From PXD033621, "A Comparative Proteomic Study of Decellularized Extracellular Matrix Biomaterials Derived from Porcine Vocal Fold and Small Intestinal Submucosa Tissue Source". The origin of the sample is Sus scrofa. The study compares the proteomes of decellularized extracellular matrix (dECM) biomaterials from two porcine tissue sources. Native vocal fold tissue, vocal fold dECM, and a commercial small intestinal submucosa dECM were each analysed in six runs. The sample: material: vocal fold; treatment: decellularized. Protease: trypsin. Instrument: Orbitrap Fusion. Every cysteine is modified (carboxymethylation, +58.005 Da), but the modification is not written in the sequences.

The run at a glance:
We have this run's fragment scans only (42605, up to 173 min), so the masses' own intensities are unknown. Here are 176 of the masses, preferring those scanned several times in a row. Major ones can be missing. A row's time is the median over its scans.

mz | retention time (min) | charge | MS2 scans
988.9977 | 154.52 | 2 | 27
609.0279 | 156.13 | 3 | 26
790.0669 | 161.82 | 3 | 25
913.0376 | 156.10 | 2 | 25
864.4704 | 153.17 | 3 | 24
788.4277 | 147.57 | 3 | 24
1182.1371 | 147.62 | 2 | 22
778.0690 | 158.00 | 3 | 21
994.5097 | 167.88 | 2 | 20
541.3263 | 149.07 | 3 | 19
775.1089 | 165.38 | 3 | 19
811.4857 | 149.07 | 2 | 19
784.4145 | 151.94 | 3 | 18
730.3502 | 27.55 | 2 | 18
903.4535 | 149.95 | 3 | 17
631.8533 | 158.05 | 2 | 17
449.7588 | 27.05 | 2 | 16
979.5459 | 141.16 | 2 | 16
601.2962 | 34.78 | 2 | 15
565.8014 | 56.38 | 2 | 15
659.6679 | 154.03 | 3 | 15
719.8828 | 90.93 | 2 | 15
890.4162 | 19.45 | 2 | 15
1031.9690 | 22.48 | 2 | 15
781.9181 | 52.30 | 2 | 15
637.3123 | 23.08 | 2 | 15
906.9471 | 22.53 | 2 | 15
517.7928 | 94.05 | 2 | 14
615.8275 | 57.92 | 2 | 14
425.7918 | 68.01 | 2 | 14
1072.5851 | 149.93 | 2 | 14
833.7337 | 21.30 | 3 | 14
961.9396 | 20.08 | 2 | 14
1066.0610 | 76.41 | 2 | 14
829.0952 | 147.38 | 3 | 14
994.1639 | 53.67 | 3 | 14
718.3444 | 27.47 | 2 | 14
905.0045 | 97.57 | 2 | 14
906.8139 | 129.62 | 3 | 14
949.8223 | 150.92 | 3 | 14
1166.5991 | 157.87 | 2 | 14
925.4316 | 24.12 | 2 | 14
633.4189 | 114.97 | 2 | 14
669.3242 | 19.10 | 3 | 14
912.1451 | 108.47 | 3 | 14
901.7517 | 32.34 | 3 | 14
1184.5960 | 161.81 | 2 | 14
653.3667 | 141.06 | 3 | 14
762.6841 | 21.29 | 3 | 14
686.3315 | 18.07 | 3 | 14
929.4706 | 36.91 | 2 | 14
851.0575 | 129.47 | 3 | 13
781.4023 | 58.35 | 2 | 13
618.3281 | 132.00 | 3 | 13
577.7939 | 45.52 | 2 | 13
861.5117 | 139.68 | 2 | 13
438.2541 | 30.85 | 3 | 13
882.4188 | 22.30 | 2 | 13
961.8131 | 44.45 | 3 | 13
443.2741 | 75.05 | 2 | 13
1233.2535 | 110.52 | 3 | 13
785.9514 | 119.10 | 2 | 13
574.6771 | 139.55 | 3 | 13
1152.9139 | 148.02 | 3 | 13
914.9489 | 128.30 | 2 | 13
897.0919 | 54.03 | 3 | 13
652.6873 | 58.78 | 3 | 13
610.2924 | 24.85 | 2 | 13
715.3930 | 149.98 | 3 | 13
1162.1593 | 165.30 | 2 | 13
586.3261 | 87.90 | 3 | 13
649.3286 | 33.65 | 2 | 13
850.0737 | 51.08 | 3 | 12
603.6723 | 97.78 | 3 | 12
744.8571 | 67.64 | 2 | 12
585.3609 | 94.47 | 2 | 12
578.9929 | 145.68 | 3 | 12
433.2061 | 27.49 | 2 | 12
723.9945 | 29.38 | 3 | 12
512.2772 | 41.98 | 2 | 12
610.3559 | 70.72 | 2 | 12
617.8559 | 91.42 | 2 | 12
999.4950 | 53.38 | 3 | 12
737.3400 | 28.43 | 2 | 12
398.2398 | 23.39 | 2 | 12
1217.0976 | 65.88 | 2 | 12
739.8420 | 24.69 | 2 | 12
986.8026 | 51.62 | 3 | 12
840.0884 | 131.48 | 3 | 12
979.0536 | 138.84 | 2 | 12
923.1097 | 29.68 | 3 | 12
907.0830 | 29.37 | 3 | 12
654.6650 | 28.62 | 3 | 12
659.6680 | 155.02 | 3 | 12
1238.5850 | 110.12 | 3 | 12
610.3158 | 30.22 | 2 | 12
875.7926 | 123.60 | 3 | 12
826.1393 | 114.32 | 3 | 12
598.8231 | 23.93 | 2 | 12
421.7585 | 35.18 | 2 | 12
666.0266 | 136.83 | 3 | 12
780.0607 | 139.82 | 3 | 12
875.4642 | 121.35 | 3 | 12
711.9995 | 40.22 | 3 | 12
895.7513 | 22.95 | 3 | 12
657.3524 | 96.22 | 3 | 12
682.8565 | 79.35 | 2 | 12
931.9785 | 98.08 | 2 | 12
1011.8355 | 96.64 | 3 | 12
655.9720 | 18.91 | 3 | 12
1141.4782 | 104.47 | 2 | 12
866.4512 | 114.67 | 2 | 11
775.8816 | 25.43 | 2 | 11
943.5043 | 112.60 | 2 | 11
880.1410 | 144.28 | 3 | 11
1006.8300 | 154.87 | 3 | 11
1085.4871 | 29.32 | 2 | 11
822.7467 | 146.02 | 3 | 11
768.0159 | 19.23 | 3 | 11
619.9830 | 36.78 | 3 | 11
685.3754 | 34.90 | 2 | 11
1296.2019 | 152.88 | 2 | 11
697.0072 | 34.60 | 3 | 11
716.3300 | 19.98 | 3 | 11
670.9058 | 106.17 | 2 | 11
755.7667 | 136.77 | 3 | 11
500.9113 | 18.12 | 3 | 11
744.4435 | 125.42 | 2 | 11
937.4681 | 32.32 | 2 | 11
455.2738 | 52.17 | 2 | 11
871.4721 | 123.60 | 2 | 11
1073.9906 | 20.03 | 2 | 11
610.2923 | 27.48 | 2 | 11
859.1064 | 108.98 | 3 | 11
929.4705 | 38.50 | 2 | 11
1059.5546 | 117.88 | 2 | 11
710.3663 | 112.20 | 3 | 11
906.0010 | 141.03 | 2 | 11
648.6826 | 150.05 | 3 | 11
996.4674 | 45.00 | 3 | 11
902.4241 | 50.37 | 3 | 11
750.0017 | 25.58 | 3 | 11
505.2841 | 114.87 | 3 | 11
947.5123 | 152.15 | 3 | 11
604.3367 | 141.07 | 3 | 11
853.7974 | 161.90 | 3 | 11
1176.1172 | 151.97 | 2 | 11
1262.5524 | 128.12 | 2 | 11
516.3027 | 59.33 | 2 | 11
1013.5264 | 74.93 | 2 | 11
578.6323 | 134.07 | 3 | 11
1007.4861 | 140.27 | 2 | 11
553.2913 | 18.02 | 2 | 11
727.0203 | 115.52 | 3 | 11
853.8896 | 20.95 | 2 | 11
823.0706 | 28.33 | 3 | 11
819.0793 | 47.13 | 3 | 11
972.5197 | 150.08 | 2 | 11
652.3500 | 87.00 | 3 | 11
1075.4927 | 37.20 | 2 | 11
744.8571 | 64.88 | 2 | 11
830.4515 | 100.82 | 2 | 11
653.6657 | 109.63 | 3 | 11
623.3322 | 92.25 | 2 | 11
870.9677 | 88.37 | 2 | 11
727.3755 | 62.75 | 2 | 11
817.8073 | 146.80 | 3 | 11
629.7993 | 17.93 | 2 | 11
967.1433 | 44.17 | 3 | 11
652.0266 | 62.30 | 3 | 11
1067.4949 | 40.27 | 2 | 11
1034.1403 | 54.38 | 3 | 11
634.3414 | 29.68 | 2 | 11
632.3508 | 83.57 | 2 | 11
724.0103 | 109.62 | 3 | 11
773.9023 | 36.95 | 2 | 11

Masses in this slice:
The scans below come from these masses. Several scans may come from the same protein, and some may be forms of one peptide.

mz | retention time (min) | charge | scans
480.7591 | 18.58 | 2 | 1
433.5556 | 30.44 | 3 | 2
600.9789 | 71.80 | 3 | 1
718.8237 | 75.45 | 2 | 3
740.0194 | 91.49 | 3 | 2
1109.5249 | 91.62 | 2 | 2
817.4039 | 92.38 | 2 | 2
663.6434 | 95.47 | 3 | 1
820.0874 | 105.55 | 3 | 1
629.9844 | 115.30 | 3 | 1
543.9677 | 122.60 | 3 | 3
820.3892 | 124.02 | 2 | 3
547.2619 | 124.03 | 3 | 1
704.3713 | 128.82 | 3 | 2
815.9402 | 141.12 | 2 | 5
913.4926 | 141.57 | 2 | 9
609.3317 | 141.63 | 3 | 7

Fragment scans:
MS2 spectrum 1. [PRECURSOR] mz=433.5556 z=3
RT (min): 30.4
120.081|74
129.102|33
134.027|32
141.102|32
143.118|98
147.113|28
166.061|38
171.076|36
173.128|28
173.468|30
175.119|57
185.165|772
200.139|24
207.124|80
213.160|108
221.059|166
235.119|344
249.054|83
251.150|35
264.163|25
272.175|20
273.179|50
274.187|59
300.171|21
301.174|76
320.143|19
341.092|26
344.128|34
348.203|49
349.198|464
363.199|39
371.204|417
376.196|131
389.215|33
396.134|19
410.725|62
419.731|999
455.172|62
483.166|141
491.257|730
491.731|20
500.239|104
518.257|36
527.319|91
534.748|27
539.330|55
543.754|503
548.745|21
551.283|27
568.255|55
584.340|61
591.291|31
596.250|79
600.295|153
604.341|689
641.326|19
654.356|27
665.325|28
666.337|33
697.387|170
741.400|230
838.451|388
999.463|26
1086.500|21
Putative IDs: {"VISCPHLGASTR": "high, 99%"}
Protein: D-3-phosphoglycerate dehydrogenase (PHGDH, A5GFY8)
Assignments:
120.081|74 "unassigned"
129.102|33 "unassigned"
134.027|32 "unassigned"
141.102|32 "unassigned"
143.118|98 "unassigned"
147.113|28 "unassigned"
166.061|38 "unassigned"
171.076|36 "unassigned"
173.128|28 "unassigned"
173.468|30 "unassigned"
175.119|57 "y1"
185.165|772 "a2"
200.139|24 "unassigned"
207.124|80 "internal-PH-CO"
213.160|108 "b2"
221.059|166 "internal-SC-CO"
235.119|344 "internal-PH"
249.054|83 "internal-SC"
251.150|35 "internal-HL"
264.163|25 "unassigned"
272.175|20 "unassigned"
273.179|50 "unassigned"
274.187|59 "unassigned"
300.171|21 "unassigned"
301.174|76 "unassigned"
320.143|19 "unassigned"
341.092|26 "unassigned"
344.128|34 "unassigned"
348.203|49 "internal-PHL"
349.198|464 "unassigned"
363.199|39 "y3"
371.204|417 "y7²⁺"
376.196|131 "unassigned"
389.215|33 "unassigned"
396.134|19 "internal-CPH"
410.725|62 "y8-H2O²⁺"
419.731|999 "y8²⁺"
455.172|62 "unassigned"
483.166|141 "internal-SCPH"
491.257|730 "y5"
491.731|20 "unassigned"
500.239|104 "y9²⁺"
518.257|36 "unassigned"
527.319|91 "unassigned"
534.748|27 "y10-H2O²⁺"
539.330|55 "unassigned"
543.754|503 "y10²⁺"
548.745|21 "unassigned"
551.283|27 "unassigned"
568.255|55 "unassigned"
584.340|61 "unassigned"
591.291|31 "y11-H2O²⁺"
596.250|79 "unassigned"
600.295|153 "y11²⁺"
604.341|689 "y6"
641.326|19 "unassigned"
654.356|27 "unassigned"
665.325|28 "unassigned"
666.337|33 "unassigned"
697.387|170 "unassigned"
741.400|230 "y7"
838.451|388 "y8"
999.463|26 "y9"
1086.500|21 "y10"

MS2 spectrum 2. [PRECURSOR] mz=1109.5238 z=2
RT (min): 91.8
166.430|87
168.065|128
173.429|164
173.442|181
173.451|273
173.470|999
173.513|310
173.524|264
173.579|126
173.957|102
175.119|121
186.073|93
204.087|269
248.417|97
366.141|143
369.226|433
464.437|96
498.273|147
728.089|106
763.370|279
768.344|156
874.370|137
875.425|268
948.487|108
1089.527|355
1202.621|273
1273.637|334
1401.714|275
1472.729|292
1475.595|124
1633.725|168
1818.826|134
Putative IDs: {"ALQSGQCAGAALDVFTEEPPR": "high, 99%"}
Protein: D-3-phosphoglycerate dehydrogenase (PHGDH, A5GFY8)
Assignments:
166.430|87 "unassigned"
168.065|128 "unassigned"
173.429|164 "unassigned"
173.442|181 "unassigned"
173.451|273 "unassigned"
173.470|999 "unassigned"
173.513|310 "unassigned"
173.524|264 "unassigned"
173.579|126 "unassigned"
173.957|102 "unassigned"
175.119|121 "y1"
186.073|93 "unassigned"
204.087|269 "unassigned"
248.417|97 "unassigned"
366.141|143 "unassigned"
369.226|433 "y3"
464.437|96 "unassigned"
498.273|147 "y4"
728.089|106 "unassigned"
763.370|279 "unassigned"
768.344|156 "unassigned"
874.370|137 "b9"
875.425|268 "y7"
948.487|108 "unassigned"
1089.527|355 "y9"
1202.621|273 "y10"
1273.637|334 "y11"
1401.714|275 "y13"
1472.729|292 "y14"
1475.595|124 "unassigned"
1633.725|168 "y15"
1818.826|134 "y17"

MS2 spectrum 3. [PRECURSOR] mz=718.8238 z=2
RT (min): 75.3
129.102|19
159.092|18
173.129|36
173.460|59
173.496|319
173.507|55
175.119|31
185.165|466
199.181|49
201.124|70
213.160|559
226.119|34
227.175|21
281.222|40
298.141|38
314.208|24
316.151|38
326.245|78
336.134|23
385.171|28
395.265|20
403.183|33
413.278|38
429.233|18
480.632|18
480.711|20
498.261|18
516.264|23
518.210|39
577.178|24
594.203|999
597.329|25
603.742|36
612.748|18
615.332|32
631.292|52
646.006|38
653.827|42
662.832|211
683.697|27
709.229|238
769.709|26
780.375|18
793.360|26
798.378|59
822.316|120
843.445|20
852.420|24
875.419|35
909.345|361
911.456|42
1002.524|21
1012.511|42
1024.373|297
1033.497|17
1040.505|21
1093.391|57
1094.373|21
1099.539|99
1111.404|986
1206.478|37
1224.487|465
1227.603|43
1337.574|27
Putative IDs: {"VLISDSLDPCCR": "high, 99%"}
Protein: D-3-phosphoglycerate dehydrogenase (PHGDH, A5GFY8)
Assignments:
129.102|19 "unassigned"
159.092|18 "unassigned"
173.129|36 "internal-IS-CO"
173.460|59 "unassigned"
173.496|319 "unassigned"
173.507|55 "unassigned"
175.119|31 "y1"
185.165|466 "a2"
199.181|49 "internal-LI-CO"
201.124|70 "internal-IS"
213.160|559 "b2"
226.119|34 "unassigned"
227.175|21 "internal-LI"
281.222|40 "unassigned"
298.141|38 "internal-ISD-H2O"
314.208|24 "internal-LIS"
316.151|38 "internal-ISD"
326.245|78 "b3"
336.134|23 "y2"
385.171|28 "unassigned"
395.265|20 "b4-H2O"
403.183|33 "internal-ISDS"
413.278|38 "b4"
429.233|18 "internal-LISD"
480.632|18 "unassigned"
480.711|20 "unassigned"
498.261|18 "unassigned"
516.264|23 "unassigned"
518.210|39 "unassigned"
577.178|24 "y4-NH3"
594.203|999 "y4"
597.329|25 "b6-H2O"
603.742|36 "y10-H2O²⁺"
612.748|18 "y10²⁺"
615.332|32 "b6"
631.292|52 "unassigned"
646.006|38 "unassigned"
653.827|42 "unassigned"
662.832|211 "unassigned"
683.697|27 "unassigned"
709.229|238 "y5"
769.709|26 "unassigned"
780.375|18 "unassigned"
793.360|26 "unassigned"
798.378|59 "unassigned"
822.316|120 "y6"
843.445|20 "b8"
852.420|24 "unassigned"
875.419|35 "unassigned"
909.345|361 "y7"
911.456|42 "unassigned"
1002.524|21 "unassigned"
1012.511|42 "unassigned"
1024.373|297 "y8"
1033.497|17 "unassigned"
1040.505|21 "unassigned"
1093.391|57 "y9-H2O"
1094.373|21 "y9-NH3"
1099.539|99 "unassigned"
1111.404|986 "y9"
1206.478|37 "y10-H2O"
1224.487|465 "y10"
1227.603|43 "unassigned"
1337.574|27 "y11"
Further peaks fit a co-eluting peptide: IPQSTLSEFYPR [z=2] - y6 798.378, y8 1012.511, y9 1099.539, y10 1227.603

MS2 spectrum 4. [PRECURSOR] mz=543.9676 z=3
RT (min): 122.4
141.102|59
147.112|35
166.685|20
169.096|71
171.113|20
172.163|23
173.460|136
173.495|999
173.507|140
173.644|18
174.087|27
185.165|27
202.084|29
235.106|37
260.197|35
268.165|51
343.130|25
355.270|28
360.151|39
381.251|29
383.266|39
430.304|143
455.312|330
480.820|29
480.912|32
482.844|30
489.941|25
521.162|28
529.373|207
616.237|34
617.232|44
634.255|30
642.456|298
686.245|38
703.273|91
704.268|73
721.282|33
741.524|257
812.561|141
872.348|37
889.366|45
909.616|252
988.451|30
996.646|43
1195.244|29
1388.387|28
Putative IDs: {"NSGTCLSPAVIVGLLK": "high, 99%"}
Protein: D-3-phosphoglycerate dehydrogenase (PHGDH, A5GFY8)
Assignments:
141.102|59 "internal-PA-CO"
147.112|35 "y1"
166.685|20 "unassigned"
169.096|71 "internal-PA"
171.113|20 "internal-AV"
172.163|23 "unassigned"
173.460|136 "unassigned"
173.495|999 "unassigned"
173.507|140 "unassigned"
173.644|18 "unassigned"
174.087|27 "a2"
185.165|27 "unassigned"
202.084|29 "b2"
235.106|37 "unassigned"
260.197|35 "y2"
268.165|51 "internal-PAV"
343.130|25 "b4-NH3"
355.270|28 "y3-H2O"
360.151|39 "b4"
381.251|29 "internal-PAVI"
383.266|39 "internal-AVIV"
430.304|143 "y4"
455.312|330 "y9²⁺"
480.820|29 "unassigned"
480.912|32 "unassigned"
482.844|30 "unassigned"
489.941|25 "unassigned"
521.162|28 "b5"
529.373|207 "y5"
616.237|34 "b6-H2O"
617.232|44 "b6-NH3"
634.255|30 "b6"
642.456|298 "y6"
686.245|38 "unassigned"
703.273|91 "b7-H2O"
704.268|73 "unassigned"
721.282|33 "b7"
741.524|257 "y7"
812.561|141 "y8"
872.348|37 "b9-NH3"
889.366|45 "b9"
909.616|252 "y9"
988.451|30 "b10"
996.646|43 "y10"
1195.244|29 "unassigned"
1388.387|28 "unassigned"

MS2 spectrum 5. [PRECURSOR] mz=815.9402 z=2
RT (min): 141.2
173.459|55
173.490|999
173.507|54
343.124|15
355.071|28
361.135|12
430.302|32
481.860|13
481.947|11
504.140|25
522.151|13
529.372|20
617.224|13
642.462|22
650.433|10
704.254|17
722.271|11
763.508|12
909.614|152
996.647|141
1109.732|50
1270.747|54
Compared with scan 4, the neutral mass is about 0.98 Da heavier. The peaks in common include that scan's y4, y5, y6, y9 and y10. Shifted by that mass: scan 4's b4 to 361.135, b5 to 522.151, b7 to 722.271.
Putative IDs: {"N(+0.98)SGTCLSPAVIVGLLK": "fairly high, 90%"}
Protein: D-3-phosphoglycerate dehydrogenase (PHGDH, A5GFY8)
Assignments:
173.459|55 "unassigned"
173.490|999 "unassigned"
173.507|54 "unassigned"
343.124|15 "b4-H2O"
355.071|28 "unassigned"
361.135|12 "b4"
430.302|32 "y4"
481.860|13 "unassigned"
481.947|11 "unassigned"
504.140|25 "b5-H2O"
522.151|13 "b5"
529.372|20 "y5"
617.224|13 "b6-H2O"
642.462|22 "y6"
650.433|10 "unassigned"
704.254|17 "b7-H2O"
722.271|11 "b7"
763.508|12 "unassigned"
909.614|152 "y9"
996.647|141 "y10"
1109.732|50 "y11"
1270.747|54 "y12"

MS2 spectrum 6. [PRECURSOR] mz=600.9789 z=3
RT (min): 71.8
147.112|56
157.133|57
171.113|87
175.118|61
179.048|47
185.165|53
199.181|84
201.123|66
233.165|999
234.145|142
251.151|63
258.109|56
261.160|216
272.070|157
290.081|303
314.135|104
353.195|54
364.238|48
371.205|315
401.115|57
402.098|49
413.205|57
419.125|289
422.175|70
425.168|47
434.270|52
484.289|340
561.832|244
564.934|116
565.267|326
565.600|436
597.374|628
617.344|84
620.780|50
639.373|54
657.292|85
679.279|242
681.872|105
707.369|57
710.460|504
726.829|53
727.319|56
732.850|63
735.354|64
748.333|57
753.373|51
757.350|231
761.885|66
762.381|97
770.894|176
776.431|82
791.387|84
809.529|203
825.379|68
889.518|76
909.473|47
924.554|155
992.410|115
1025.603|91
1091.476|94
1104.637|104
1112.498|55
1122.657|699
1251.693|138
Putative IDs: {"FICQEPTDVIIIHSK": "high, 99%"}
Protein: a variant or close relative of Aminopeptidase N (ANPEP, P15145)
Assignments:
147.112|56 "y1"
157.133|57 "unassigned"
171.113|87 "unassigned"
175.118|61 "unassigned"
179.048|47 "unassigned"
185.165|53 "unassigned"
199.181|84 "unassigned"
201.123|66 "unassigned"
233.165|999 "a2"
234.145|142 "y2"
251.151|63 "internal-IH"
258.109|56 "internal-QE"
261.160|216 "b2"
272.070|157 "unassigned"
290.081|303 "internal-CQ"
314.135|104 "internal-PTD"
353.195|54 "y3-H2O"
364.238|48 "internal-IIH"
371.205|315 "y3"
401.115|57 "internal-CQE-H2O"
402.098|49 "unassigned"
413.205|57 "internal-PTDV"
419.125|289 "internal-CQE"
422.175|70 "b3"
425.168|47 "unassigned"
434.270|52 "unassigned"
484.289|340 "y4"
561.832|244 "y10²⁺"
564.934|116 "unassigned"
565.267|326 "unassigned"
565.600|436 "unassigned"
597.374|628 "y5"
617.344|84 "y11-H2O²⁺"
620.780|50 "unassigned"
639.373|54 "internal-PTDVII"
657.292|85 "unassigned"
679.279|242 "b5"
681.872|105 "y12-NH3²⁺"
707.369|57 "unassigned"
710.460|504 "y6"
726.829|53 "unassigned"
727.319|56 "unassigned"
732.850|63 "unassigned"
735.354|64 "unassigned"
748.333|57 "unassigned"
753.373|51 "unassigned"
757.350|231 "unassigned"
761.885|66 "y13-H2O²⁺"
762.381|97 "y13-NH3²⁺"
770.894|176 "y13²⁺"
776.431|82 "unassigned"
791.387|84 "unassigned"
809.529|203 "y7"
825.379|68 "unassigned"
889.518|76 "unassigned"
909.473|47 "unassigned"
924.554|155 "y8"
992.410|115 "b8"
1025.603|91 "y9"
1091.476|94 "b9"
1104.637|104 "y10-H2O"
1112.498|55 "unassigned"
1122.657|699 "y10"
1251.693|138 "y11"

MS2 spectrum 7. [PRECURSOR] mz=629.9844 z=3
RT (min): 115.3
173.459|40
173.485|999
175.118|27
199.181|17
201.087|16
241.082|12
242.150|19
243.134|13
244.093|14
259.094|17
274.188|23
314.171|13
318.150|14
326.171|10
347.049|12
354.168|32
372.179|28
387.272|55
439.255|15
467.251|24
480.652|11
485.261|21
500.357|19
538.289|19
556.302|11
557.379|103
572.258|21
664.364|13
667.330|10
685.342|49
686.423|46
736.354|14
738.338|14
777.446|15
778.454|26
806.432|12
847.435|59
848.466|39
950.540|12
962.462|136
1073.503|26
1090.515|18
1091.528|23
Putative IDs: {"EELIAELQDCEGLIVR": "high, 99%"}
Protein: D-3-phosphoglycerate dehydrogenase (PHGDH, A5GFY8)
Assignments:
173.459|40 "unassigned"
173.485|999 "unassigned"
175.118|27 "y1"
199.181|17 "unassigned"
201.087|16 "unassigned"
241.082|12 "b2-H2O"
242.150|19 "unassigned"
243.134|13 "unassigned"
244.093|14 "unassigned"
259.094|17 "b2"
274.188|23 "y2"
314.171|13 "internal-IAE"
318.150|14 "unassigned"
326.171|10 "unassigned"
347.049|12 "unassigned"
354.168|32 "b3-H2O"
372.179|28 "b3"
387.272|55 "y3"
439.255|15 "unassigned"
467.251|24 "b4-H2O"
480.652|11 "unassigned"
485.261|21 "b4"
500.357|19 "y4"
538.289|19 "b5-H2O"
556.302|11 "b5"
557.379|103 "y5"
572.258|21 "unassigned"
664.364|13 "unassigned"
667.330|10 "b6-H2O"
685.342|49 "b6"
686.423|46 "y6"
736.354|14 "unassigned"
738.338|14 "unassigned"
777.446|15 "unassigned"
778.454|26 "unassigned"
806.432|12 "y14-H2O²⁺"
847.435|59 "y7"
848.466|39 "unassigned"
950.540|12 "unassigned"
962.462|136 "y8"
1073.503|26 "y9-NH3"
1090.515|18 "y9"
1091.528|23 "y9+i"

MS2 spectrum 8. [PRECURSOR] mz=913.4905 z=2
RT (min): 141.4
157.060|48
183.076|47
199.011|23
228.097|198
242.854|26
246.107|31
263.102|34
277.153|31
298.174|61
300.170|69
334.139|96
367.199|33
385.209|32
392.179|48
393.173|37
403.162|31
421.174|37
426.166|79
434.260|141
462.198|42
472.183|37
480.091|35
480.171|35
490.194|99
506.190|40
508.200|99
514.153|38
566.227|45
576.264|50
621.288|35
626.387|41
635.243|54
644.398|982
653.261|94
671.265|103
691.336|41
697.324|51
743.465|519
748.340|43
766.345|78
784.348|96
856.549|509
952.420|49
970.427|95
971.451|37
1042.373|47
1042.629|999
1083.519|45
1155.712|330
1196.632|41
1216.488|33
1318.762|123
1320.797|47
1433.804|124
Putative IDs: {"SSAFDYLWIVPISSIK": "high, 99%"}
Protein: Aminopeptidase N (ANPEP, P15145)
Assignments:
157.060|48 "b2-H2O"
183.076|47 "unassigned"
199.011|23 "unassigned"
228.097|198 "b3-H2O"
242.854|26 "unassigned"
246.107|31 "b3"
263.102|34 "internal-FD"
277.153|31 "internal-YL"
298.174|61 "internal-PIS"
300.170|69 "internal-LW"
334.139|96 "internal-AFD"
367.199|33 "unassigned"
385.209|32 "internal-PISS"
392.179|48 "internal-DYL"
393.173|37 "b4"
403.162|31 "unassigned"
421.174|37 "internal-SAFD"
426.166|79 "internal-FDY"
434.260|141 "y4"
462.198|42 "unassigned"
472.183|37 "unassigned"
480.091|35 "unassigned"
480.171|35 "unassigned"
490.194|99 "b5-H2O"
506.190|40 "unassigned"
508.200|99 "b5"
514.153|38 "unassigned"
566.227|45 "unassigned"
576.264|50 "unassigned"
621.288|35 "unassigned"
626.387|41 "y6-H2O"
635.243|54 "unassigned"
644.398|982 "y6"
653.261|94 "b6-H2O"
671.265|103 "b6"
691.336|41 "unassigned"
697.324|51 "unassigned"
743.465|519 "y7"
748.340|43 "unassigned"
766.345|78 "b7-H2O"
784.348|96 "b7"
856.549|509 "y8"
952.420|49 "b8-H2O"
970.427|95 "b8"
971.451|37 "unassigned"
1042.373|47 "unassigned"
1042.629|999 "y9"
1083.519|45 "b9"
1155.712|330 "y10"
1196.632|41 "unassigned"
1216.488|33 "unassigned"
1318.762|123 "y11"
1320.797|47 "unassigned"
1433.804|124 "y12"

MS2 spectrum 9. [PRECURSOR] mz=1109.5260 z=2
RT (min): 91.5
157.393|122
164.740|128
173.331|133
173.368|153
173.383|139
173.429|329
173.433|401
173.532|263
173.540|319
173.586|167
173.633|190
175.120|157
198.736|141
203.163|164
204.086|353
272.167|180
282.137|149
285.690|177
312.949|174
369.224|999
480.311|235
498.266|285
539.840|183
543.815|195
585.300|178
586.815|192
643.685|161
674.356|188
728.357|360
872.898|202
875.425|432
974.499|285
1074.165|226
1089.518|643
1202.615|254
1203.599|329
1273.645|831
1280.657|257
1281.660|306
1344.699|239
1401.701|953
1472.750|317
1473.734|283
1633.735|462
The same precursor as scan 2 and at about the same time. Shared peaks include that scan's y4, y7, y9, y10, y11, y13, y14 and y15.
Putative IDs: {"ALQSGQCAGAALDVFTEEPPR": "high, 99%"}
Protein: D-3-phosphoglycerate dehydrogenase (PHGDH, A5GFY8)
Assignments:
157.393|122 "unassigned"
164.740|128 "unassigned"
173.331|133 "unassigned"
173.368|153 "unassigned"
173.383|139 "unassigned"
173.429|329 "unassigned"
173.433|401 "unassigned"
173.532|263 "unassigned"
173.540|319 "unassigned"
173.586|167 "unassigned"
173.633|190 "unassigned"
175.120|157 "y1"
198.736|141 "unassigned"
203.163|164 "unassigned"
204.086|353 "unassigned"
272.167|180 "y2"
282.137|149 "unassigned"
285.690|177 "unassigned"
312.949|174 "unassigned"
369.224|999 "y3"
480.311|235 "unassigned"
498.266|285 "y4"
539.840|183 "unassigned"
543.815|195 "unassigned"
585.300|178 "b6"
586.815|192 "unassigned"
643.685|161 "unassigned"
674.356|188 "unassigned"
728.357|360 "y6"
872.898|202 "y16-NH3²⁺"
875.425|432 "y7"
974.499|285 "y8"
1074.165|226 "unassigned"
1089.518|643 "y9"
1202.615|254 "y10"
1203.599|329 "unassigned"
1273.645|831 "y11"
1280.657|257 "unassigned"
1281.660|306 "unassigned"
1344.699|239 "y12"
1401.701|953 "y13"
1472.750|317 "y14"
1473.734|283 "unassigned"
1633.735|462 "y15"

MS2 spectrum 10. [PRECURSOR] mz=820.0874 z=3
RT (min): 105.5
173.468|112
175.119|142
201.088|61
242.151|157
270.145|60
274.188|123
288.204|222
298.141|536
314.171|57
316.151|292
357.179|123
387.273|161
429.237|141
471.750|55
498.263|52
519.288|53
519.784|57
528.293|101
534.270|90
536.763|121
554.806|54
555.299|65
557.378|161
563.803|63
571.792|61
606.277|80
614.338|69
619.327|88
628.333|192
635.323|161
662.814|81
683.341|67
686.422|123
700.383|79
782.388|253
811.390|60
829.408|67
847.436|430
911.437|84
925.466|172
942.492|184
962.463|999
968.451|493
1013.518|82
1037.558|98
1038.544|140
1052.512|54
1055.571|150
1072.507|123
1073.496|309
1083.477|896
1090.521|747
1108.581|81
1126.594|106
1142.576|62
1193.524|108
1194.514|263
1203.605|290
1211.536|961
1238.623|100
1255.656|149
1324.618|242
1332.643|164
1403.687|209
Relative to scan 7, the neutral mass is about 570.31 Da heavier. Recurring here: scan 7's y1, y2, y3, y5, y6, y7, y8 and y9. Shifted by that mass: scan 7's b2 to 829.408 (b7 here), b3 to 942.492 (b8 here), b4 to 1055.571 (b9 here), b6 to 1255.656 (b11 here).
Putative IDs: {"QNLSKEELIAELQDCEGLIVR": "high, 99%"}
Protein: D-3-phosphoglycerate dehydrogenase (PHGDH, A5GFY8)
Assignments:
173.468|112 "unassigned"
175.119|142 "y1"
201.088|61 "internal-AE"
242.151|157 "internal-LQ"
270.145|60 "unassigned"
274.188|123 "y2"
288.204|222 "unassigned"
298.141|536 "unassigned"
314.171|57 "internal-IAE"
316.151|292 "unassigned"
357.179|123 "internal-LQD"
387.273|161 "y3"
429.237|141 "unassigned"
471.750|55 "b8²⁺"
498.263|52 "unassigned"
519.288|53 "b9-H2O²⁺"
519.784|57 "unassigned"
528.293|101 "b9²⁺"
534.270|90 "unassigned"
536.763|121 "y9-H2O²⁺"
554.806|54 "b10-H2O²⁺"
555.299|65 "b10-NH3²⁺"
557.378|161 "y5"
563.803|63 "unassigned"
571.792|61 "unassigned"
606.277|80 "unassigned"
614.338|69 "unassigned"
619.327|88 "b11-H2O²⁺"
628.333|192 "b11²⁺"
635.323|161 "unassigned"
662.814|81 "unassigned"
683.341|67 "b6-NH3"
686.422|123 "y6"
700.383|79 "unassigned"
782.388|253 "unassigned"
811.390|60 "b7-H2O"
829.408|67 "b7"
847.436|430 "y7"
911.437|84 "unassigned"
925.466|172 "b8-NH3"
942.492|184 "b8"
962.463|999 "y8"
968.451|493 "unassigned"
1013.518|82 "unassigned"
1037.558|98 "b9-H2O"
1038.544|140 "b9-NH3"
1052.512|54 "unassigned"
1055.571|150 "b9"
1072.507|123 "y9-H2O"
1073.496|309 "y9-NH3"
1083.477|896 "unassigned"
1090.521|747 "y9"
1108.581|81 "y19²⁺"
1126.594|106 "unassigned"
1142.576|62 "b20²⁺"
1193.524|108 "unassigned"
1194.514|263 "unassigned"
1203.605|290 "y10"
1211.536|961 "unassigned"
1238.623|100 "b11-NH3"
1255.656|149 "b11"
1324.618|242 "unassigned"
1332.643|164 "y11"
1403.687|209 "y12"
Further peaks fit a co-eluting peptide: DSLLQDGEFTMDLR [z=2] - y2 288.204, b3 316.151, b4 429.237, y4 534.270, y5 635.323, y6 782.388, y7 911.437, y8 968.451, y9 1083.477, y10 1211.536, y11 1324.618

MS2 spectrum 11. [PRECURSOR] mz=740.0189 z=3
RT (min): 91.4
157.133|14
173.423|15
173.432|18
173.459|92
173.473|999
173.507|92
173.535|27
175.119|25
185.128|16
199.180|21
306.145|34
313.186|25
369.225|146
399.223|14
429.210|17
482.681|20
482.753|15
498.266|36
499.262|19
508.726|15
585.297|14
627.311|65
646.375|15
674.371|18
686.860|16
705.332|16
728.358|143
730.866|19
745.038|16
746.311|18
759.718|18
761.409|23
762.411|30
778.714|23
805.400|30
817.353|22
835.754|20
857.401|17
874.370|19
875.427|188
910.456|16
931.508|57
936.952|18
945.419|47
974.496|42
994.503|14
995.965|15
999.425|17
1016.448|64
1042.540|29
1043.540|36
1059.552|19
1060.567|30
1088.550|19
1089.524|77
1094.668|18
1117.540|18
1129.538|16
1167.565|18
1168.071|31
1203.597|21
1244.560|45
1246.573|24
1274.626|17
Same neutral mass as scan 2, in a different charge state and at about the same time. The peaks in common include scan 2's b9, y1, y3, y4, y7 and y9.
Putative IDs: {"ALQSGQCAGAALDVFTEEPPR": "high, 99%"}
Protein: D-3-phosphoglycerate dehydrogenase (PHGDH, A5GFY8)
Assignments:
157.133|14 "a2"
173.423|15 "unassigned"
173.432|18 "unassigned"
173.459|92 "unassigned"
173.473|999 "unassigned"
173.507|92 "unassigned"
173.535|27 "unassigned"
175.119|25 "y1"
185.128|16 "b2"
199.180|21 "unassigned"
306.145|34 "unassigned"
313.186|25 "b3"
369.225|146 "y3"
399.223|14 "internal-ALDV"
429.210|17 "y7-H2O²⁺"
482.681|20 "unassigned"
482.753|15 "unassigned"
498.266|36 "y4"
499.262|19 "unassigned"
508.726|15 "unassigned"
585.297|14 "b6"
627.311|65 "y5"
646.375|15 "unassigned"
674.371|18 "unassigned"
686.860|16 "unassigned"
705.332|16 "unassigned"
728.358|143 "y6"
730.866|19 "unassigned"
745.038|16 "unassigned"
746.311|18 "b7"
759.718|18 "unassigned"
761.409|23 "unassigned"
762.411|30 "unassigned"
778.714|23 "unassigned"
805.400|30 "unassigned"
817.353|22 "b8"
835.754|20 "unassigned"
857.401|17 "unassigned"
874.370|19 "b9"
875.427|188 "y7"
910.456|16 "unassigned"
931.508|57 "unassigned"
936.952|18 "unassigned"
945.419|47 "b10"
974.496|42 "y8"
994.503|14 "unassigned"
995.965|15 "unassigned"
999.425|17 "b11-NH3"
1016.448|64 "b11"
1042.540|29 "unassigned"
1043.540|36 "unassigned"
1059.552|19 "unassigned"
1060.567|30 "unassigned"
1088.550|19 "unassigned"
1089.524|77 "y9"
1094.668|18 "unassigned"
1117.540|18 "unassigned"
1129.538|16 "b12"
1167.565|18 "unassigned"
1168.071|31 "unassigned"
1203.597|21 "unassigned"
1244.560|45 "b13"
1246.573|24 "unassigned"
1274.626|17 "unassigned"

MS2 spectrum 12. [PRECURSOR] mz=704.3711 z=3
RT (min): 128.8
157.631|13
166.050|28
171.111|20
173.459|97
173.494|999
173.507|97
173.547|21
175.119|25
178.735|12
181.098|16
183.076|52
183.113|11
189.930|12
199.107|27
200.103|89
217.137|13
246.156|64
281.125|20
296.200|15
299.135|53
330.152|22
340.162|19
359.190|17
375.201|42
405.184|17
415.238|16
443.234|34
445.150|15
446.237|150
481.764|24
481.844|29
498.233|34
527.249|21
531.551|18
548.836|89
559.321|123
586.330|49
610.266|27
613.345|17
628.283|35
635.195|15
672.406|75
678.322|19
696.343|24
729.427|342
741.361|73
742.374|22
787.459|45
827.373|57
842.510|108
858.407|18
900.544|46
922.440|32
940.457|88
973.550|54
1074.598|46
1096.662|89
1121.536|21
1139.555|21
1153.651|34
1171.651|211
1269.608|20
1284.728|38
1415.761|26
Putative IDs: {"AQPSNPTMLPTMIGLLAEAR": "high, 99%"}
Protein: D-3-phosphoglycerate dehydrogenase (PHGDH, A5GFY8)
Assignments:
157.631|13 "unassigned"
166.050|28 "unassigned"
171.111|20 "internal-IG"
173.459|97 "unassigned"
173.494|999 "unassigned"
173.507|97 "unassigned"
173.547|21 "unassigned"
175.119|25 "y1"
178.735|12 "unassigned"
181.098|16 "internal-PT-H2O"
183.076|52 "b2-NH3"
183.113|11 "unassigned"
189.930|12 "unassigned"
199.107|27 "internal-PT"
200.103|89 "b2"
217.137|13 "unassigned"
246.156|64 "y2"
281.125|20 "internal-PSN-H2O"
296.200|15 "unassigned"
299.135|53 "internal-PSN"
330.152|22 "unassigned"
340.162|19 "unassigned"
359.190|17 "unassigned"
375.201|42 "y3"
405.184|17 "unassigned"
415.238|16 "internal-MIGL"
443.234|34 "internal-PTML"
445.150|15 "unassigned"
446.237|150 "y4"
481.764|24 "unassigned"
481.844|29 "unassigned"
498.233|34 "b5"
527.249|21 "unassigned"
531.551|18 "unassigned"
548.836|89 "unassigned"
559.321|123 "y5"
586.330|49 "y11²⁺"
610.266|27 "unassigned"
613.345|17 "unassigned"
628.283|35 "unassigned"
635.195|15 "unassigned"
672.406|75 "y6"
678.322|19 "b7-H2O"
696.343|24 "unassigned"
729.427|342 "y7"
741.361|73 "unassigned"
742.374|22 "unassigned"
787.459|45 "unassigned"
827.373|57 "b8"
842.510|108 "y8"
858.407|18 "unassigned"
900.544|46 "unassigned"
922.440|32 "b9-H2O"
940.457|88 "b9"
973.550|54 "y9"
1074.598|46 "y10"
1096.662|89 "unassigned"
1121.536|21 "b11-NH3"
1139.555|21 "unassigned"
1153.651|34 "y11-H2O"
1171.651|211 "y11"
1269.608|20 "b12"
1284.728|38 "y12"
1415.761|26 "unassigned"

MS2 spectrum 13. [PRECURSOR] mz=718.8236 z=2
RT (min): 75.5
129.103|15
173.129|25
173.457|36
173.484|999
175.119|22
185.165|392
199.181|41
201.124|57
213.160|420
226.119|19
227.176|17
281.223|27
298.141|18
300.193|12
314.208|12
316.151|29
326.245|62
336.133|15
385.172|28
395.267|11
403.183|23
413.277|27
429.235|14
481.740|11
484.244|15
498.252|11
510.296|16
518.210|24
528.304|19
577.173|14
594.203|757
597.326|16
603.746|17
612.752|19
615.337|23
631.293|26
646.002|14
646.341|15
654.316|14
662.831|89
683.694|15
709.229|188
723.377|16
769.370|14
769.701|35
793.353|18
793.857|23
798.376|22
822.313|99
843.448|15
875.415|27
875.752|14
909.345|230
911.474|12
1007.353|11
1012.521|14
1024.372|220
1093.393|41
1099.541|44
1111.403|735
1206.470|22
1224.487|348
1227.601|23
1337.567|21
Same precursor as scan 3 and at about the same time. Shared peaks include that scan's y5, y6, y7, y8, y9, y10, y10²⁺ and y11.
Putative IDs: {"VLISDSLDPCCR": "high, 99%"}
Protein: D-3-phosphoglycerate dehydrogenase (PHGDH, A5GFY8)
Assignments:
129.103|15 "unassigned"
173.129|25 "internal-IS-CO"
173.457|36 "unassigned"
173.484|999 "unassigned"
175.119|22 "y1"
185.165|392 "a2"
199.181|41 "internal-LI-CO"
201.124|57 "internal-IS"
213.160|420 "b2"
226.119|19 "unassigned"
227.176|17 "internal-LI"
281.223|27 "unassigned"
298.141|18 "internal-ISD-H2O"
300.193|12 "unassigned"
314.208|12 "internal-LIS"
316.151|29 "internal-ISD"
326.245|62 "b3"
336.133|15 "y2"
385.172|28 "unassigned"
395.267|11 "b4-H2O"
403.183|23 "internal-ISDS"
413.277|27 "b4"
429.235|14 "internal-LISD"
481.740|11 "unassigned"
484.244|15 "unassigned"
498.252|11 "unassigned"
510.296|16 "b5-H2O"
518.210|24 "unassigned"
528.304|19 "b5"
577.173|14 "y4-NH3"
594.203|757 "y4"
597.326|16 "b6-H2O"
603.746|17 "y10-H2O²⁺"
612.752|19 "y10²⁺"
615.337|23 "b6"
631.293|26 "unassigned"
646.002|14 "unassigned"
646.341|15 "unassigned"
654.316|14 "unassigned"
662.831|89 "unassigned"
683.694|15 "unassigned"
709.229|188 "y5"
723.377|16 "unassigned"
769.370|14 "unassigned"
769.701|35 "unassigned"
793.353|18 "unassigned"
793.857|23 "unassigned"
798.376|22 "unassigned"
822.313|99 "y6"
843.448|15 "b8"
875.415|27 "unassigned"
875.752|14 "unassigned"
909.345|230 "y7"
911.474|12 "unassigned"
1007.353|11 "y8-NH3"
1012.521|14 "unassigned"
1024.372|220 "y8"
1093.393|41 "y9-H2O"
1099.541|44 "unassigned"
1111.403|735 "y9"
1206.470|22 "y10-H2O"
1224.487|348 "y10"
1227.601|23 "unassigned"
1337.567|21 "y11"

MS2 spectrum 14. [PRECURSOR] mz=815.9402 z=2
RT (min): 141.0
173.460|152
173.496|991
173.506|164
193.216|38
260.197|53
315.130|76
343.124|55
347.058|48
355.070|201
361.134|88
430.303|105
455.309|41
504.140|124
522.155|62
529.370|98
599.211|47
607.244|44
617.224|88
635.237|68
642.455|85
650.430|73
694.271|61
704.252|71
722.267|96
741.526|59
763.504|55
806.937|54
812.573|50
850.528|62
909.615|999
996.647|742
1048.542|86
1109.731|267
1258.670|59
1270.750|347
The same precursor as scan 5 and at about the same time. The peaks in common include scan 5's b7, y4, y5, y6, y9, y10, y11 and y12.
Putative IDs: {"N(+0.98)SGTCLSPAVIVGLLK": "high, 99%"}
Protein: D-3-phosphoglycerate dehydrogenase (PHGDH, A5GFY8)
Assignments:
173.460|152 "unassigned"
173.496|991 "unassigned"
173.506|164 "unassigned"
193.216|38 "unassigned"
260.197|53 "y2"
315.130|76 "unassigned"
343.124|55 "b4-H2O"
347.058|48 "unassigned"
355.070|201 "unassigned"
361.134|88 "b4"
430.303|105 "y4"
455.309|41 "y9²⁺"
504.140|124 "b5-H2O"
522.155|62 "b5"
529.370|98 "y5"
599.211|47 "unassigned"
607.244|44 "a6"
617.224|88 "b6-H2O"
635.237|68 "b6"
642.455|85 "y6"
650.430|73 "unassigned"
694.271|61 "a7"
704.252|71 "b7-H2O"
722.267|96 "b7"
741.526|59 "y7"
763.504|55 "unassigned"
806.937|54 "parent-H2O²⁺"
812.573|50 "unassigned"
850.528|62 "unassigned"
909.615|999 "y9"
996.647|742 "y10"
1048.542|86 "unassigned"
1109.731|267 "y11"
1258.670|59 "unassigned"
1270.750|347 "y12"

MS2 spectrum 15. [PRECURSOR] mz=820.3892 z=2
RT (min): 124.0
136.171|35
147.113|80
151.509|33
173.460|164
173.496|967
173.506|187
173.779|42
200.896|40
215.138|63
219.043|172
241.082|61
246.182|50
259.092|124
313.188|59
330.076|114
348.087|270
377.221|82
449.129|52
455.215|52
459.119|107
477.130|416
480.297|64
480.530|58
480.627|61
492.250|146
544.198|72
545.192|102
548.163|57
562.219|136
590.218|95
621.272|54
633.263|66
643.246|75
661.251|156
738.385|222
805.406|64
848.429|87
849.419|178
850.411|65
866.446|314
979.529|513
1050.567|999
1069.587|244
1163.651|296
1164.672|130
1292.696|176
Putative IDs: {"CGEEIAIQFVDMVK": "high, 99%"}
Protein: D-3-phosphoglycerate dehydrogenase (PHGDH, A5GFY8)
Assignments:
136.171|35 "unassigned"
147.113|80 "y1"
151.509|33 "unassigned"
173.460|164 "unassigned"
173.496|967 "unassigned"
173.506|187 "unassigned"
173.779|42 "unassigned"
200.896|40 "unassigned"
215.138|63 "unassigned"
219.043|172 "b2"
241.082|61 "internal-EE-H2O"
246.182|50 "y2"
259.092|124 "internal-EE"
313.188|59 "internal-AIQ"
330.076|114 "b3-H2O"
348.087|270 "b3"
377.221|82 "y3"
449.129|52 "unassigned"
455.215|52 "unassigned"
459.119|107 "b4-H2O"
477.130|416 "b4"
480.297|64 "unassigned"
480.530|58 "unassigned"
480.627|61 "unassigned"
492.250|146 "y4"
544.198|72 "unassigned"
545.192|102 "unassigned"
548.163|57 "unassigned"
562.219|136 "a5"
590.218|95 "b5"
621.272|54 "unassigned"
633.263|66 "unassigned"
643.246|75 "b6-H2O"
661.251|156 "b6"
738.385|222 "y6"
805.406|64 "unassigned"
848.429|87 "y7-H2O"
849.419|178 "y7-NH3"
850.411|65 "unassigned"
866.446|314 "y7"
979.529|513 "y8"
1050.567|999 "y9"
1069.587|244 "unassigned"
1163.651|296 "y10"
1164.672|130 "unassigned"
1292.696|176 "y11"

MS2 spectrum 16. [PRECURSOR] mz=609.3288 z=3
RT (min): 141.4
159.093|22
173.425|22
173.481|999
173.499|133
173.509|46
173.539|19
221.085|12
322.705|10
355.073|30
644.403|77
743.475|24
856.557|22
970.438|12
The same neutral mass as scan 8, in a different charge state and at about the same time. Recurring here: scan 8's b8, y6, y7 and y8.
Putative IDs: {"SSAFDYLWIVPISSIK": "low, 60%"}
Protein: Aminopeptidase N (ANPEP, P15145), if the peptide is right
Assignments:
159.093|22 "immonium W"
173.425|22 "unassigned"
173.481|999 "unassigned"
173.499|133 "unassigned"
173.509|46 "unassigned"
173.539|19 "unassigned"
221.085|12 "unassigned"
322.705|10 "y6²⁺"
355.073|30 "unassigned"
644.403|77 "y6"
743.475|24 "y7"
856.557|22 "y8"
970.438|12 "b8"

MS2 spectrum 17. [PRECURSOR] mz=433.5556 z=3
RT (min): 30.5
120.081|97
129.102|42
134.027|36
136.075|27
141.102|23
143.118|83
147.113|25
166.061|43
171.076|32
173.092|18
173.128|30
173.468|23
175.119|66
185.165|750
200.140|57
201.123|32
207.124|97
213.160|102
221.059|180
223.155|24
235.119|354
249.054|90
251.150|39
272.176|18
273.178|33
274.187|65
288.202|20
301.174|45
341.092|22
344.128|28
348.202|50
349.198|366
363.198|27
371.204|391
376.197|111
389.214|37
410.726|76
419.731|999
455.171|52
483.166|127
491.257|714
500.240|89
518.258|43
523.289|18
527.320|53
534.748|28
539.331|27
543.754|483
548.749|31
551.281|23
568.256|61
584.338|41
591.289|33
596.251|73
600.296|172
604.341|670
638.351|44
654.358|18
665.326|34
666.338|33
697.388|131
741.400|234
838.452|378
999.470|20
Same precursor as scan 1 and at about the same time. The peaks in common include scan 1's y7, y7²⁺, y8, y8²⁺, y9, y9²⁺, y10²⁺ and y11²⁺.
Putative IDs: {"VISCPHLGASTR": "high, 99%"}
Protein: D-3-phosphoglycerate dehydrogenase (PHGDH, A5GFY8)
Assignments:
120.081|97 "unassigned"
129.102|42 "unassigned"
134.027|36 "unassigned"
136.075|27 "unassigned"
141.102|23 "unassigned"
143.118|83 "unassigned"
147.113|25 "unassigned"
166.061|43 "unassigned"
171.076|32 "unassigned"
173.092|18 "unassigned"
173.128|30 "internal-IS-CO"
173.468|23 "unassigned"
175.119|66 "y1"
185.165|750 "a2"
200.140|57 "unassigned"
201.123|32 "internal-IS"
207.124|97 "internal-PH-CO"
213.160|102 "b2"
221.059|180 "internal-SC-CO"
223.155|24 "internal-HL-CO"
235.119|354 "internal-PH"
249.054|90 "internal-SC"
251.150|39 "internal-HL"
272.176|18 "unassigned"
273.178|33 "unassigned"
274.187|65 "unassigned"
288.202|20 "unassigned"
301.174|45 "unassigned"
341.092|22 "unassigned"
344.128|28 "unassigned"
348.202|50 "internal-PHL"
349.198|366 "unassigned"
363.198|27 "y3"
371.204|391 "y7²⁺"
376.197|111 "unassigned"
389.214|37 "unassigned"
410.726|76 "y8-H2O²⁺"
419.731|999 "y8²⁺"
455.171|52 "unassigned"
483.166|127 "internal-SCPH"
491.257|714 "y5"
500.240|89 "y9²⁺"
518.258|43 "unassigned"
523.289|18 "unassigned"
527.320|53 "unassigned"
534.748|28 "y10-H2O²⁺"
539.331|27 "unassigned"
543.754|483 "y10²⁺"
548.749|31 "unassigned"
551.281|23 "unassigned"
568.256|61 "unassigned"
584.338|41 "unassigned"
591.289|33 "y11-H2O²⁺"
596.251|73 "unassigned"
600.296|172 "y11²⁺"
604.341|670 "y6"
638.351|44 "unassigned"
654.358|18 "unassigned"
665.326|34 "unassigned"
666.338|33 "unassigned"
697.388|131 "unassigned"
741.400|234 "y7"
838.452|378 "y8"
999.470|20 "y9"

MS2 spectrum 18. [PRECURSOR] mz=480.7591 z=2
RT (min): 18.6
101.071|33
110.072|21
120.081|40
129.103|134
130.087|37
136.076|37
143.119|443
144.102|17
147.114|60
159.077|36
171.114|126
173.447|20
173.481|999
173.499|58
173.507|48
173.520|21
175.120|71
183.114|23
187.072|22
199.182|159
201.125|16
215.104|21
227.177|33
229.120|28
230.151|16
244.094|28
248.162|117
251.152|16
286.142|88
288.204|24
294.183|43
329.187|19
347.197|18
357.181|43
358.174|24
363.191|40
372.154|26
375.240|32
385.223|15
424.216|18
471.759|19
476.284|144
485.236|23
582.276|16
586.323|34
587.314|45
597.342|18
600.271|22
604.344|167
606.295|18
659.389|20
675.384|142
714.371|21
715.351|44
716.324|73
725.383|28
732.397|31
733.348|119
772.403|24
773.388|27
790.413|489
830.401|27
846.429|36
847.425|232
Putative IDs: {"AVDAQTSIR": "high, 99%"}
Protein: Aminopeptidase N (ANPEP, P15145)
Assignments:
101.071|33 "immonium Q"
110.072|21 "unassigned"
120.081|40 "unassigned"
129.103|134 "unassigned"
130.087|37 "unassigned"
136.076|37 "unassigned"
143.119|443 "a2"
144.102|17 "unassigned"
147.114|60 "unassigned"
159.077|36 "internal-DA-CO"
171.114|126 "b2"
173.447|20 "unassigned"
173.481|999 "unassigned"
173.499|58 "unassigned"
173.507|48 "unassigned"
173.520|21 "unassigned"
175.120|71 "y1"
183.114|23 "internal-SI-H2O"
187.072|22 "internal-DA"
199.182|159 "unassigned"
201.125|16 "internal-SI"
215.104|21 "internal-VD"
227.177|33 "unassigned"
229.120|28 "unassigned"
230.151|16 "unassigned"
244.094|28 "unassigned"
248.162|117 "unassigned"
251.152|16 "unassigned"
286.142|88 "b3"
288.204|24 "y2"
294.183|43 "unassigned"
329.187|19 "y6-H2O²⁺"
347.197|18 "unassigned"
357.181|43 "b4"
358.174|24 "unassigned"
363.191|40 "unassigned"
372.154|26 "unassigned"
375.240|32 "y3"
385.223|15 "unassigned"
424.216|18 "unassigned"
471.759|19 "parent-H2O²⁺"
476.284|144 "y4"
485.236|23 "b5"
582.276|16 "unassigned"
586.323|34 "y5-H2O"
587.314|45 "y5-NH3"
597.342|18 "unassigned"
600.271|22 "unassigned"
604.344|167 "y5"
606.295|18 "unassigned"
659.389|20 "unassigned"
675.384|142 "y6"
714.371|21 "unassigned"
715.351|44 "unassigned"
716.324|73 "unassigned"
725.383|28 "unassigned"
732.397|31 "unassigned"
733.348|119 "unassigned"
772.403|24 "y7-H2O"
773.388|27 "y7-NH3"
790.413|489 "y7"
830.401|27 "unassigned"
846.429|36 "unassigned"
847.425|232 "unassigned"

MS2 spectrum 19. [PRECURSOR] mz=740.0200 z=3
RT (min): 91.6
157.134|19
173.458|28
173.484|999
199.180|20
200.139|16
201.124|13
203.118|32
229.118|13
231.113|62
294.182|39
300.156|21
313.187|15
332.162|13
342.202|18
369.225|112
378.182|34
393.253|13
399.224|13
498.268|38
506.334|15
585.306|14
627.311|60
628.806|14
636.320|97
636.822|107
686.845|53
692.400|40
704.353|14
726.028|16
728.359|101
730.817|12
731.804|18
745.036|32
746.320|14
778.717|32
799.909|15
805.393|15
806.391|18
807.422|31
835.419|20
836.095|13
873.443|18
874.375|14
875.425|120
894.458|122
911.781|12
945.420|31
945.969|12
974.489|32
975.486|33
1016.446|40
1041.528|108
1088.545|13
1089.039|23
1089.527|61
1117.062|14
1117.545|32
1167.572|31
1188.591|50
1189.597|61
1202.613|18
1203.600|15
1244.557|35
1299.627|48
The same neutral mass as scan 9, in a different charge state and at about the same time. Shared peaks include that scan's b6, y3, y4, y6, y7, y8, y9 and y10.
Putative IDs: {"ALQSGQCAGAALDVFTEEPPR": "high, 99%"}
Protein: D-3-phosphoglycerate dehydrogenase (PHGDH, A5GFY8)
Assignments:
157.134|19 "a2"
173.458|28 "unassigned"
173.484|999 "unassigned"
199.180|20 "unassigned"
200.139|16 "unassigned"
201.124|13 "unassigned"
203.118|32 "unassigned"
229.118|13 "unassigned"
231.113|62 "unassigned"
294.182|39 "unassigned"
300.156|21 "internal-ALD"
313.187|15 "b3"
332.162|13 "unassigned"
342.202|18 "unassigned"
369.225|112 "y3"
378.182|34 "unassigned"
393.253|13 "unassigned"
399.224|13 "internal-ALDV"
498.268|38 "y4"
506.334|15 "unassigned"
585.306|14 "b6"
627.311|60 "y5"
628.806|14 "y11-NH3²⁺"
636.320|97 "unassigned"
636.822|107 "unassigned"
686.845|53 "unassigned"
692.400|40 "unassigned"
704.353|14 "unassigned"
726.028|16 "unassigned"
728.359|101 "y6"
730.817|12 "unassigned"
731.804|18 "unassigned"
745.036|32 "unassigned"
746.320|14 "b7"
778.717|32 "unassigned"
799.909|15 "unassigned"
805.393|15 "unassigned"
806.391|18 "unassigned"
807.422|31 "unassigned"
835.419|20 "unassigned"
836.095|13 "unassigned"
873.443|18 "unassigned"
874.375|14 "b9"
875.425|120 "y7"
894.458|122 "unassigned"
911.781|12 "unassigned"
945.420|31 "b10"
945.969|12 "unassigned"
974.489|32 "y8"
975.486|33 "y8+i"
1016.446|40 "b11"
1041.528|108 "unassigned"
1088.545|13 "unassigned"
1089.039|23 "unassigned"
1089.527|61 "y9"
1117.062|14 "unassigned"
1117.545|32 "unassigned"
1167.572|31 "unassigned"
1188.591|50 "unassigned"
1189.597|61 "unassigned"
1202.613|18 "y10"
1203.600|15 "unassigned"
1244.557|35 "b13"
1299.627|48 "unassigned"

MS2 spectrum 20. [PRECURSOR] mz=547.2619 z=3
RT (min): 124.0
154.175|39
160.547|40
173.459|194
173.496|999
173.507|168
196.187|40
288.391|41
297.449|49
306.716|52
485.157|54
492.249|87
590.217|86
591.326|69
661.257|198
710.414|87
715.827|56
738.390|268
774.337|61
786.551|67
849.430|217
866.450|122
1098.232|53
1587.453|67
The same neutral mass as scan 15, in a different charge state and at about the same time. Shared peaks include scan 15's b5, b6, y4, y6 and y7.
Putative IDs: {"CGEEIAIQFVDMVK": "fairly high, 90%"}
Protein: D-3-phosphoglycerate dehydrogenase (PHGDH, A5GFY8)
Assignments:
154.175|39 "unassigned"
160.547|40 "unassigned"
173.459|194 "unassigned"
173.496|999 "unassigned"
173.507|168 "unassigned"
196.187|40 "unassigned"
288.391|41 "unassigned"
297.449|49 "unassigned"
306.716|52 "unassigned"
485.157|54 "unassigned"
492.249|87 "y4"
590.217|86 "b5"
591.326|69 "y5"
661.257|198 "b6"
710.414|87 "unassigned"
715.827|56 "unassigned"
738.390|268 "y6"
774.337|61 "b7"
786.551|67 "unassigned"
849.430|217 "y7-NH3"
866.450|122 "y7"
1098.232|53 "unassigned"
1587.453|67 "unassigned"

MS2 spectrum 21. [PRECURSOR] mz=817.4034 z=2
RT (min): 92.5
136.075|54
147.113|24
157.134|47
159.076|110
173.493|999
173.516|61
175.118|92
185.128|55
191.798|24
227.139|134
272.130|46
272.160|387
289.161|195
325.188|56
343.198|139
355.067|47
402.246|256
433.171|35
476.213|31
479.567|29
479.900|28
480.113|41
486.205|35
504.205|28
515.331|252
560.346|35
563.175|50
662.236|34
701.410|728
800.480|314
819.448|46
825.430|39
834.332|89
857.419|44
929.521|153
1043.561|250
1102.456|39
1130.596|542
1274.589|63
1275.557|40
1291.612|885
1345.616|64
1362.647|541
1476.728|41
Putative IDs: {"SALACSNEVWLLNR": "high, 99%"}
Protein: Aminopeptidase N (ANPEP, P15145)
Assignments:
136.075|54 "unassigned"
147.113|24 "unassigned"
157.134|47 "internal-AL-CO"
159.076|110 "b2"
173.493|999 "unassigned"
173.516|61 "unassigned"
175.118|92 "y1"
185.128|55 "internal-AL"
191.798|24 "unassigned"
227.139|134 "unassigned"
272.130|46 "unassigned"
272.160|387 "b3"
289.161|195 "y2"
325.188|56 "b4-H2O"
343.198|139 "b4"
355.067|47 "unassigned"
402.246|256 "y3"
433.171|35 "unassigned"
476.213|31 "unassigned"
479.567|29 "unassigned"
479.900|28 "unassigned"
480.113|41 "unassigned"
486.205|35 "b5-H2O"
504.205|28 "unassigned"
515.331|252 "y4"
560.346|35 "unassigned"
563.175|50 "unassigned"
662.236|34 "unassigned"
701.410|728 "y5"
800.480|314 "y6"
819.448|46 "unassigned"
825.430|39 "unassigned"
834.332|89 "b8"
857.419|44 "unassigned"
929.521|153 "y7"
1043.561|250 "y8"
1102.456|39 "b10-NH3"
1130.596|542 "y9"
1274.589|63 "y10-NH3"
1275.557|40 "unassigned"
1291.612|885 "y10"
1345.616|64 "y11-NH3"
1362.647|541 "y11"
1476.728|41 "unassigned"

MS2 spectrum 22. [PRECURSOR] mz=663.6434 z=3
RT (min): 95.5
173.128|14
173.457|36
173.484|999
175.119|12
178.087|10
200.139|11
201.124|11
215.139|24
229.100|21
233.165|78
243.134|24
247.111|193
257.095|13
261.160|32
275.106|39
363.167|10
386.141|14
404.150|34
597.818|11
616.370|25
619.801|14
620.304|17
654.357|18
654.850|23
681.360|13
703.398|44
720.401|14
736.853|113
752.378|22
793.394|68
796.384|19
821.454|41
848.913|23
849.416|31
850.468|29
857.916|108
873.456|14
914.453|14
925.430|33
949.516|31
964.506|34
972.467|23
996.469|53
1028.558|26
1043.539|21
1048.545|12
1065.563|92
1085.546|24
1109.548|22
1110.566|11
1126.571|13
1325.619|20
Putative IDs: {"CLELFSELAEDKENYK": "high, 99%"}
Protein: Heat shock protein 90 alpha family class B member 1 (HSP90AB1, A0A4X1V548)
Assignments:
173.128|14 "unassigned"
173.457|36 "unassigned"
173.484|999 "unassigned"
175.119|12 "unassigned"
178.087|10 "unassigned"
200.139|11 "unassigned"
201.124|11 "unassigned"
215.139|24 "unassigned"
229.100|21 "unassigned"
233.165|78 "unassigned"
243.134|24 "unassigned"
247.111|193 "a2"
257.095|13 "b2-H2O"
261.160|32 "unassigned"
275.106|39 "b2"
363.167|10 "unassigned"
386.141|14 "b3-H2O"
404.150|34 "b3"
597.818|11 "unassigned"
616.370|25 "unassigned"
619.801|14 "y10²⁺"
620.304|17 "y10²⁺+i"
654.357|18 "unassigned"
654.850|23 "unassigned"
681.360|13 "y5"
703.398|44 "unassigned"
720.401|14 "unassigned"
736.853|113 "y12²⁺"
752.378|22 "unassigned"
793.394|68 "y13²⁺"
796.384|19 "y6"
821.454|41 "unassigned"
848.913|23 "y14-H2O²⁺"
849.416|31 "y14-H2O²⁺+i"
850.468|29 "unassigned"
857.916|108 "y14²⁺"
873.456|14 "unassigned"
914.453|14 "y15²⁺"
925.430|33 "y7"
949.516|31 "unassigned"
964.506|34 "unassigned"
972.467|23 "unassigned"
996.469|53 "y8"
1028.558|26 "unassigned"
1043.539|21 "unassigned"
1048.545|12 "unassigned"
1065.563|92 "unassigned"
1085.546|24 "unassigned"
1109.548|22 "y9"
1110.566|11 "unassigned"
1126.571|13 "unassigned"
1325.619|20 "y11"

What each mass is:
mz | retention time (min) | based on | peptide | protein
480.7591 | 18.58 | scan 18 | AVDAQTSIR | ANPEP
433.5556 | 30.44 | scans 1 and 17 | VISCPHLGASTR | PHGDH
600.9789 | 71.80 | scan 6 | FICQEPTDVIIIHSK | a variant or close relative of ANPEP
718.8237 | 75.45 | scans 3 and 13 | VLISDSLDPCCR | PHGDH
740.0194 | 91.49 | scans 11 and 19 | ALQSGQCAGAALDVFTEEPPR | PHGDH
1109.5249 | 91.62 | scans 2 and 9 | ALQSGQCAGAALDVFTEEPPR | PHGDH
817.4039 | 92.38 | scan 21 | SALACSNEVWLLNR | ANPEP
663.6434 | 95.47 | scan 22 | CLELFSELAEDKENYK | HSP90AB1
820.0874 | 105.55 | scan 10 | QNLSKEELIAELQDCEGLIVR | PHGDH
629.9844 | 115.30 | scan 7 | EELIAELQDCEGLIVR | PHGDH
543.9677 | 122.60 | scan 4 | NSGTCLSPAVIVGLLK | PHGDH
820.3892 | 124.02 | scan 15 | CGEEIAIQFVDMVK | PHGDH
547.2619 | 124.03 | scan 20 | CGEEIAIQFVDMVK | PHGDH
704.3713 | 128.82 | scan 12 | AQPSNPTMLPTMIGLLAEAR | PHGDH
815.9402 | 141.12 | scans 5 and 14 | N(+0.98)SGTCLSPAVIVGLLK | PHGDH
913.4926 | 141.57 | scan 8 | SSAFDYLWIVPISSIK | ANPEP
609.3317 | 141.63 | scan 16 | SSAFDYLWIVPISSIK (uncertain) | ANPEP, if the peptide is right

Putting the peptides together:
- Scans 1, 2, 3, 4, 5, 7, 9, 10, 11, 12, 13, 14, 15, 17, 19 and 20: 8 peptides of D-3-phosphoglycerate dehydrogenase (PHGDH, A5GFY8). These scans cover residues 9-20, 34-54, 248-268, 278-289, 295-308, 365-380 and 470-489 of its 533 residues.
- Scans 6, 8, 18 and 21: 4 peptides of Aminopeptidase N (ANPEP, P15145) or of its close relatives. Scan 16 may belong here too.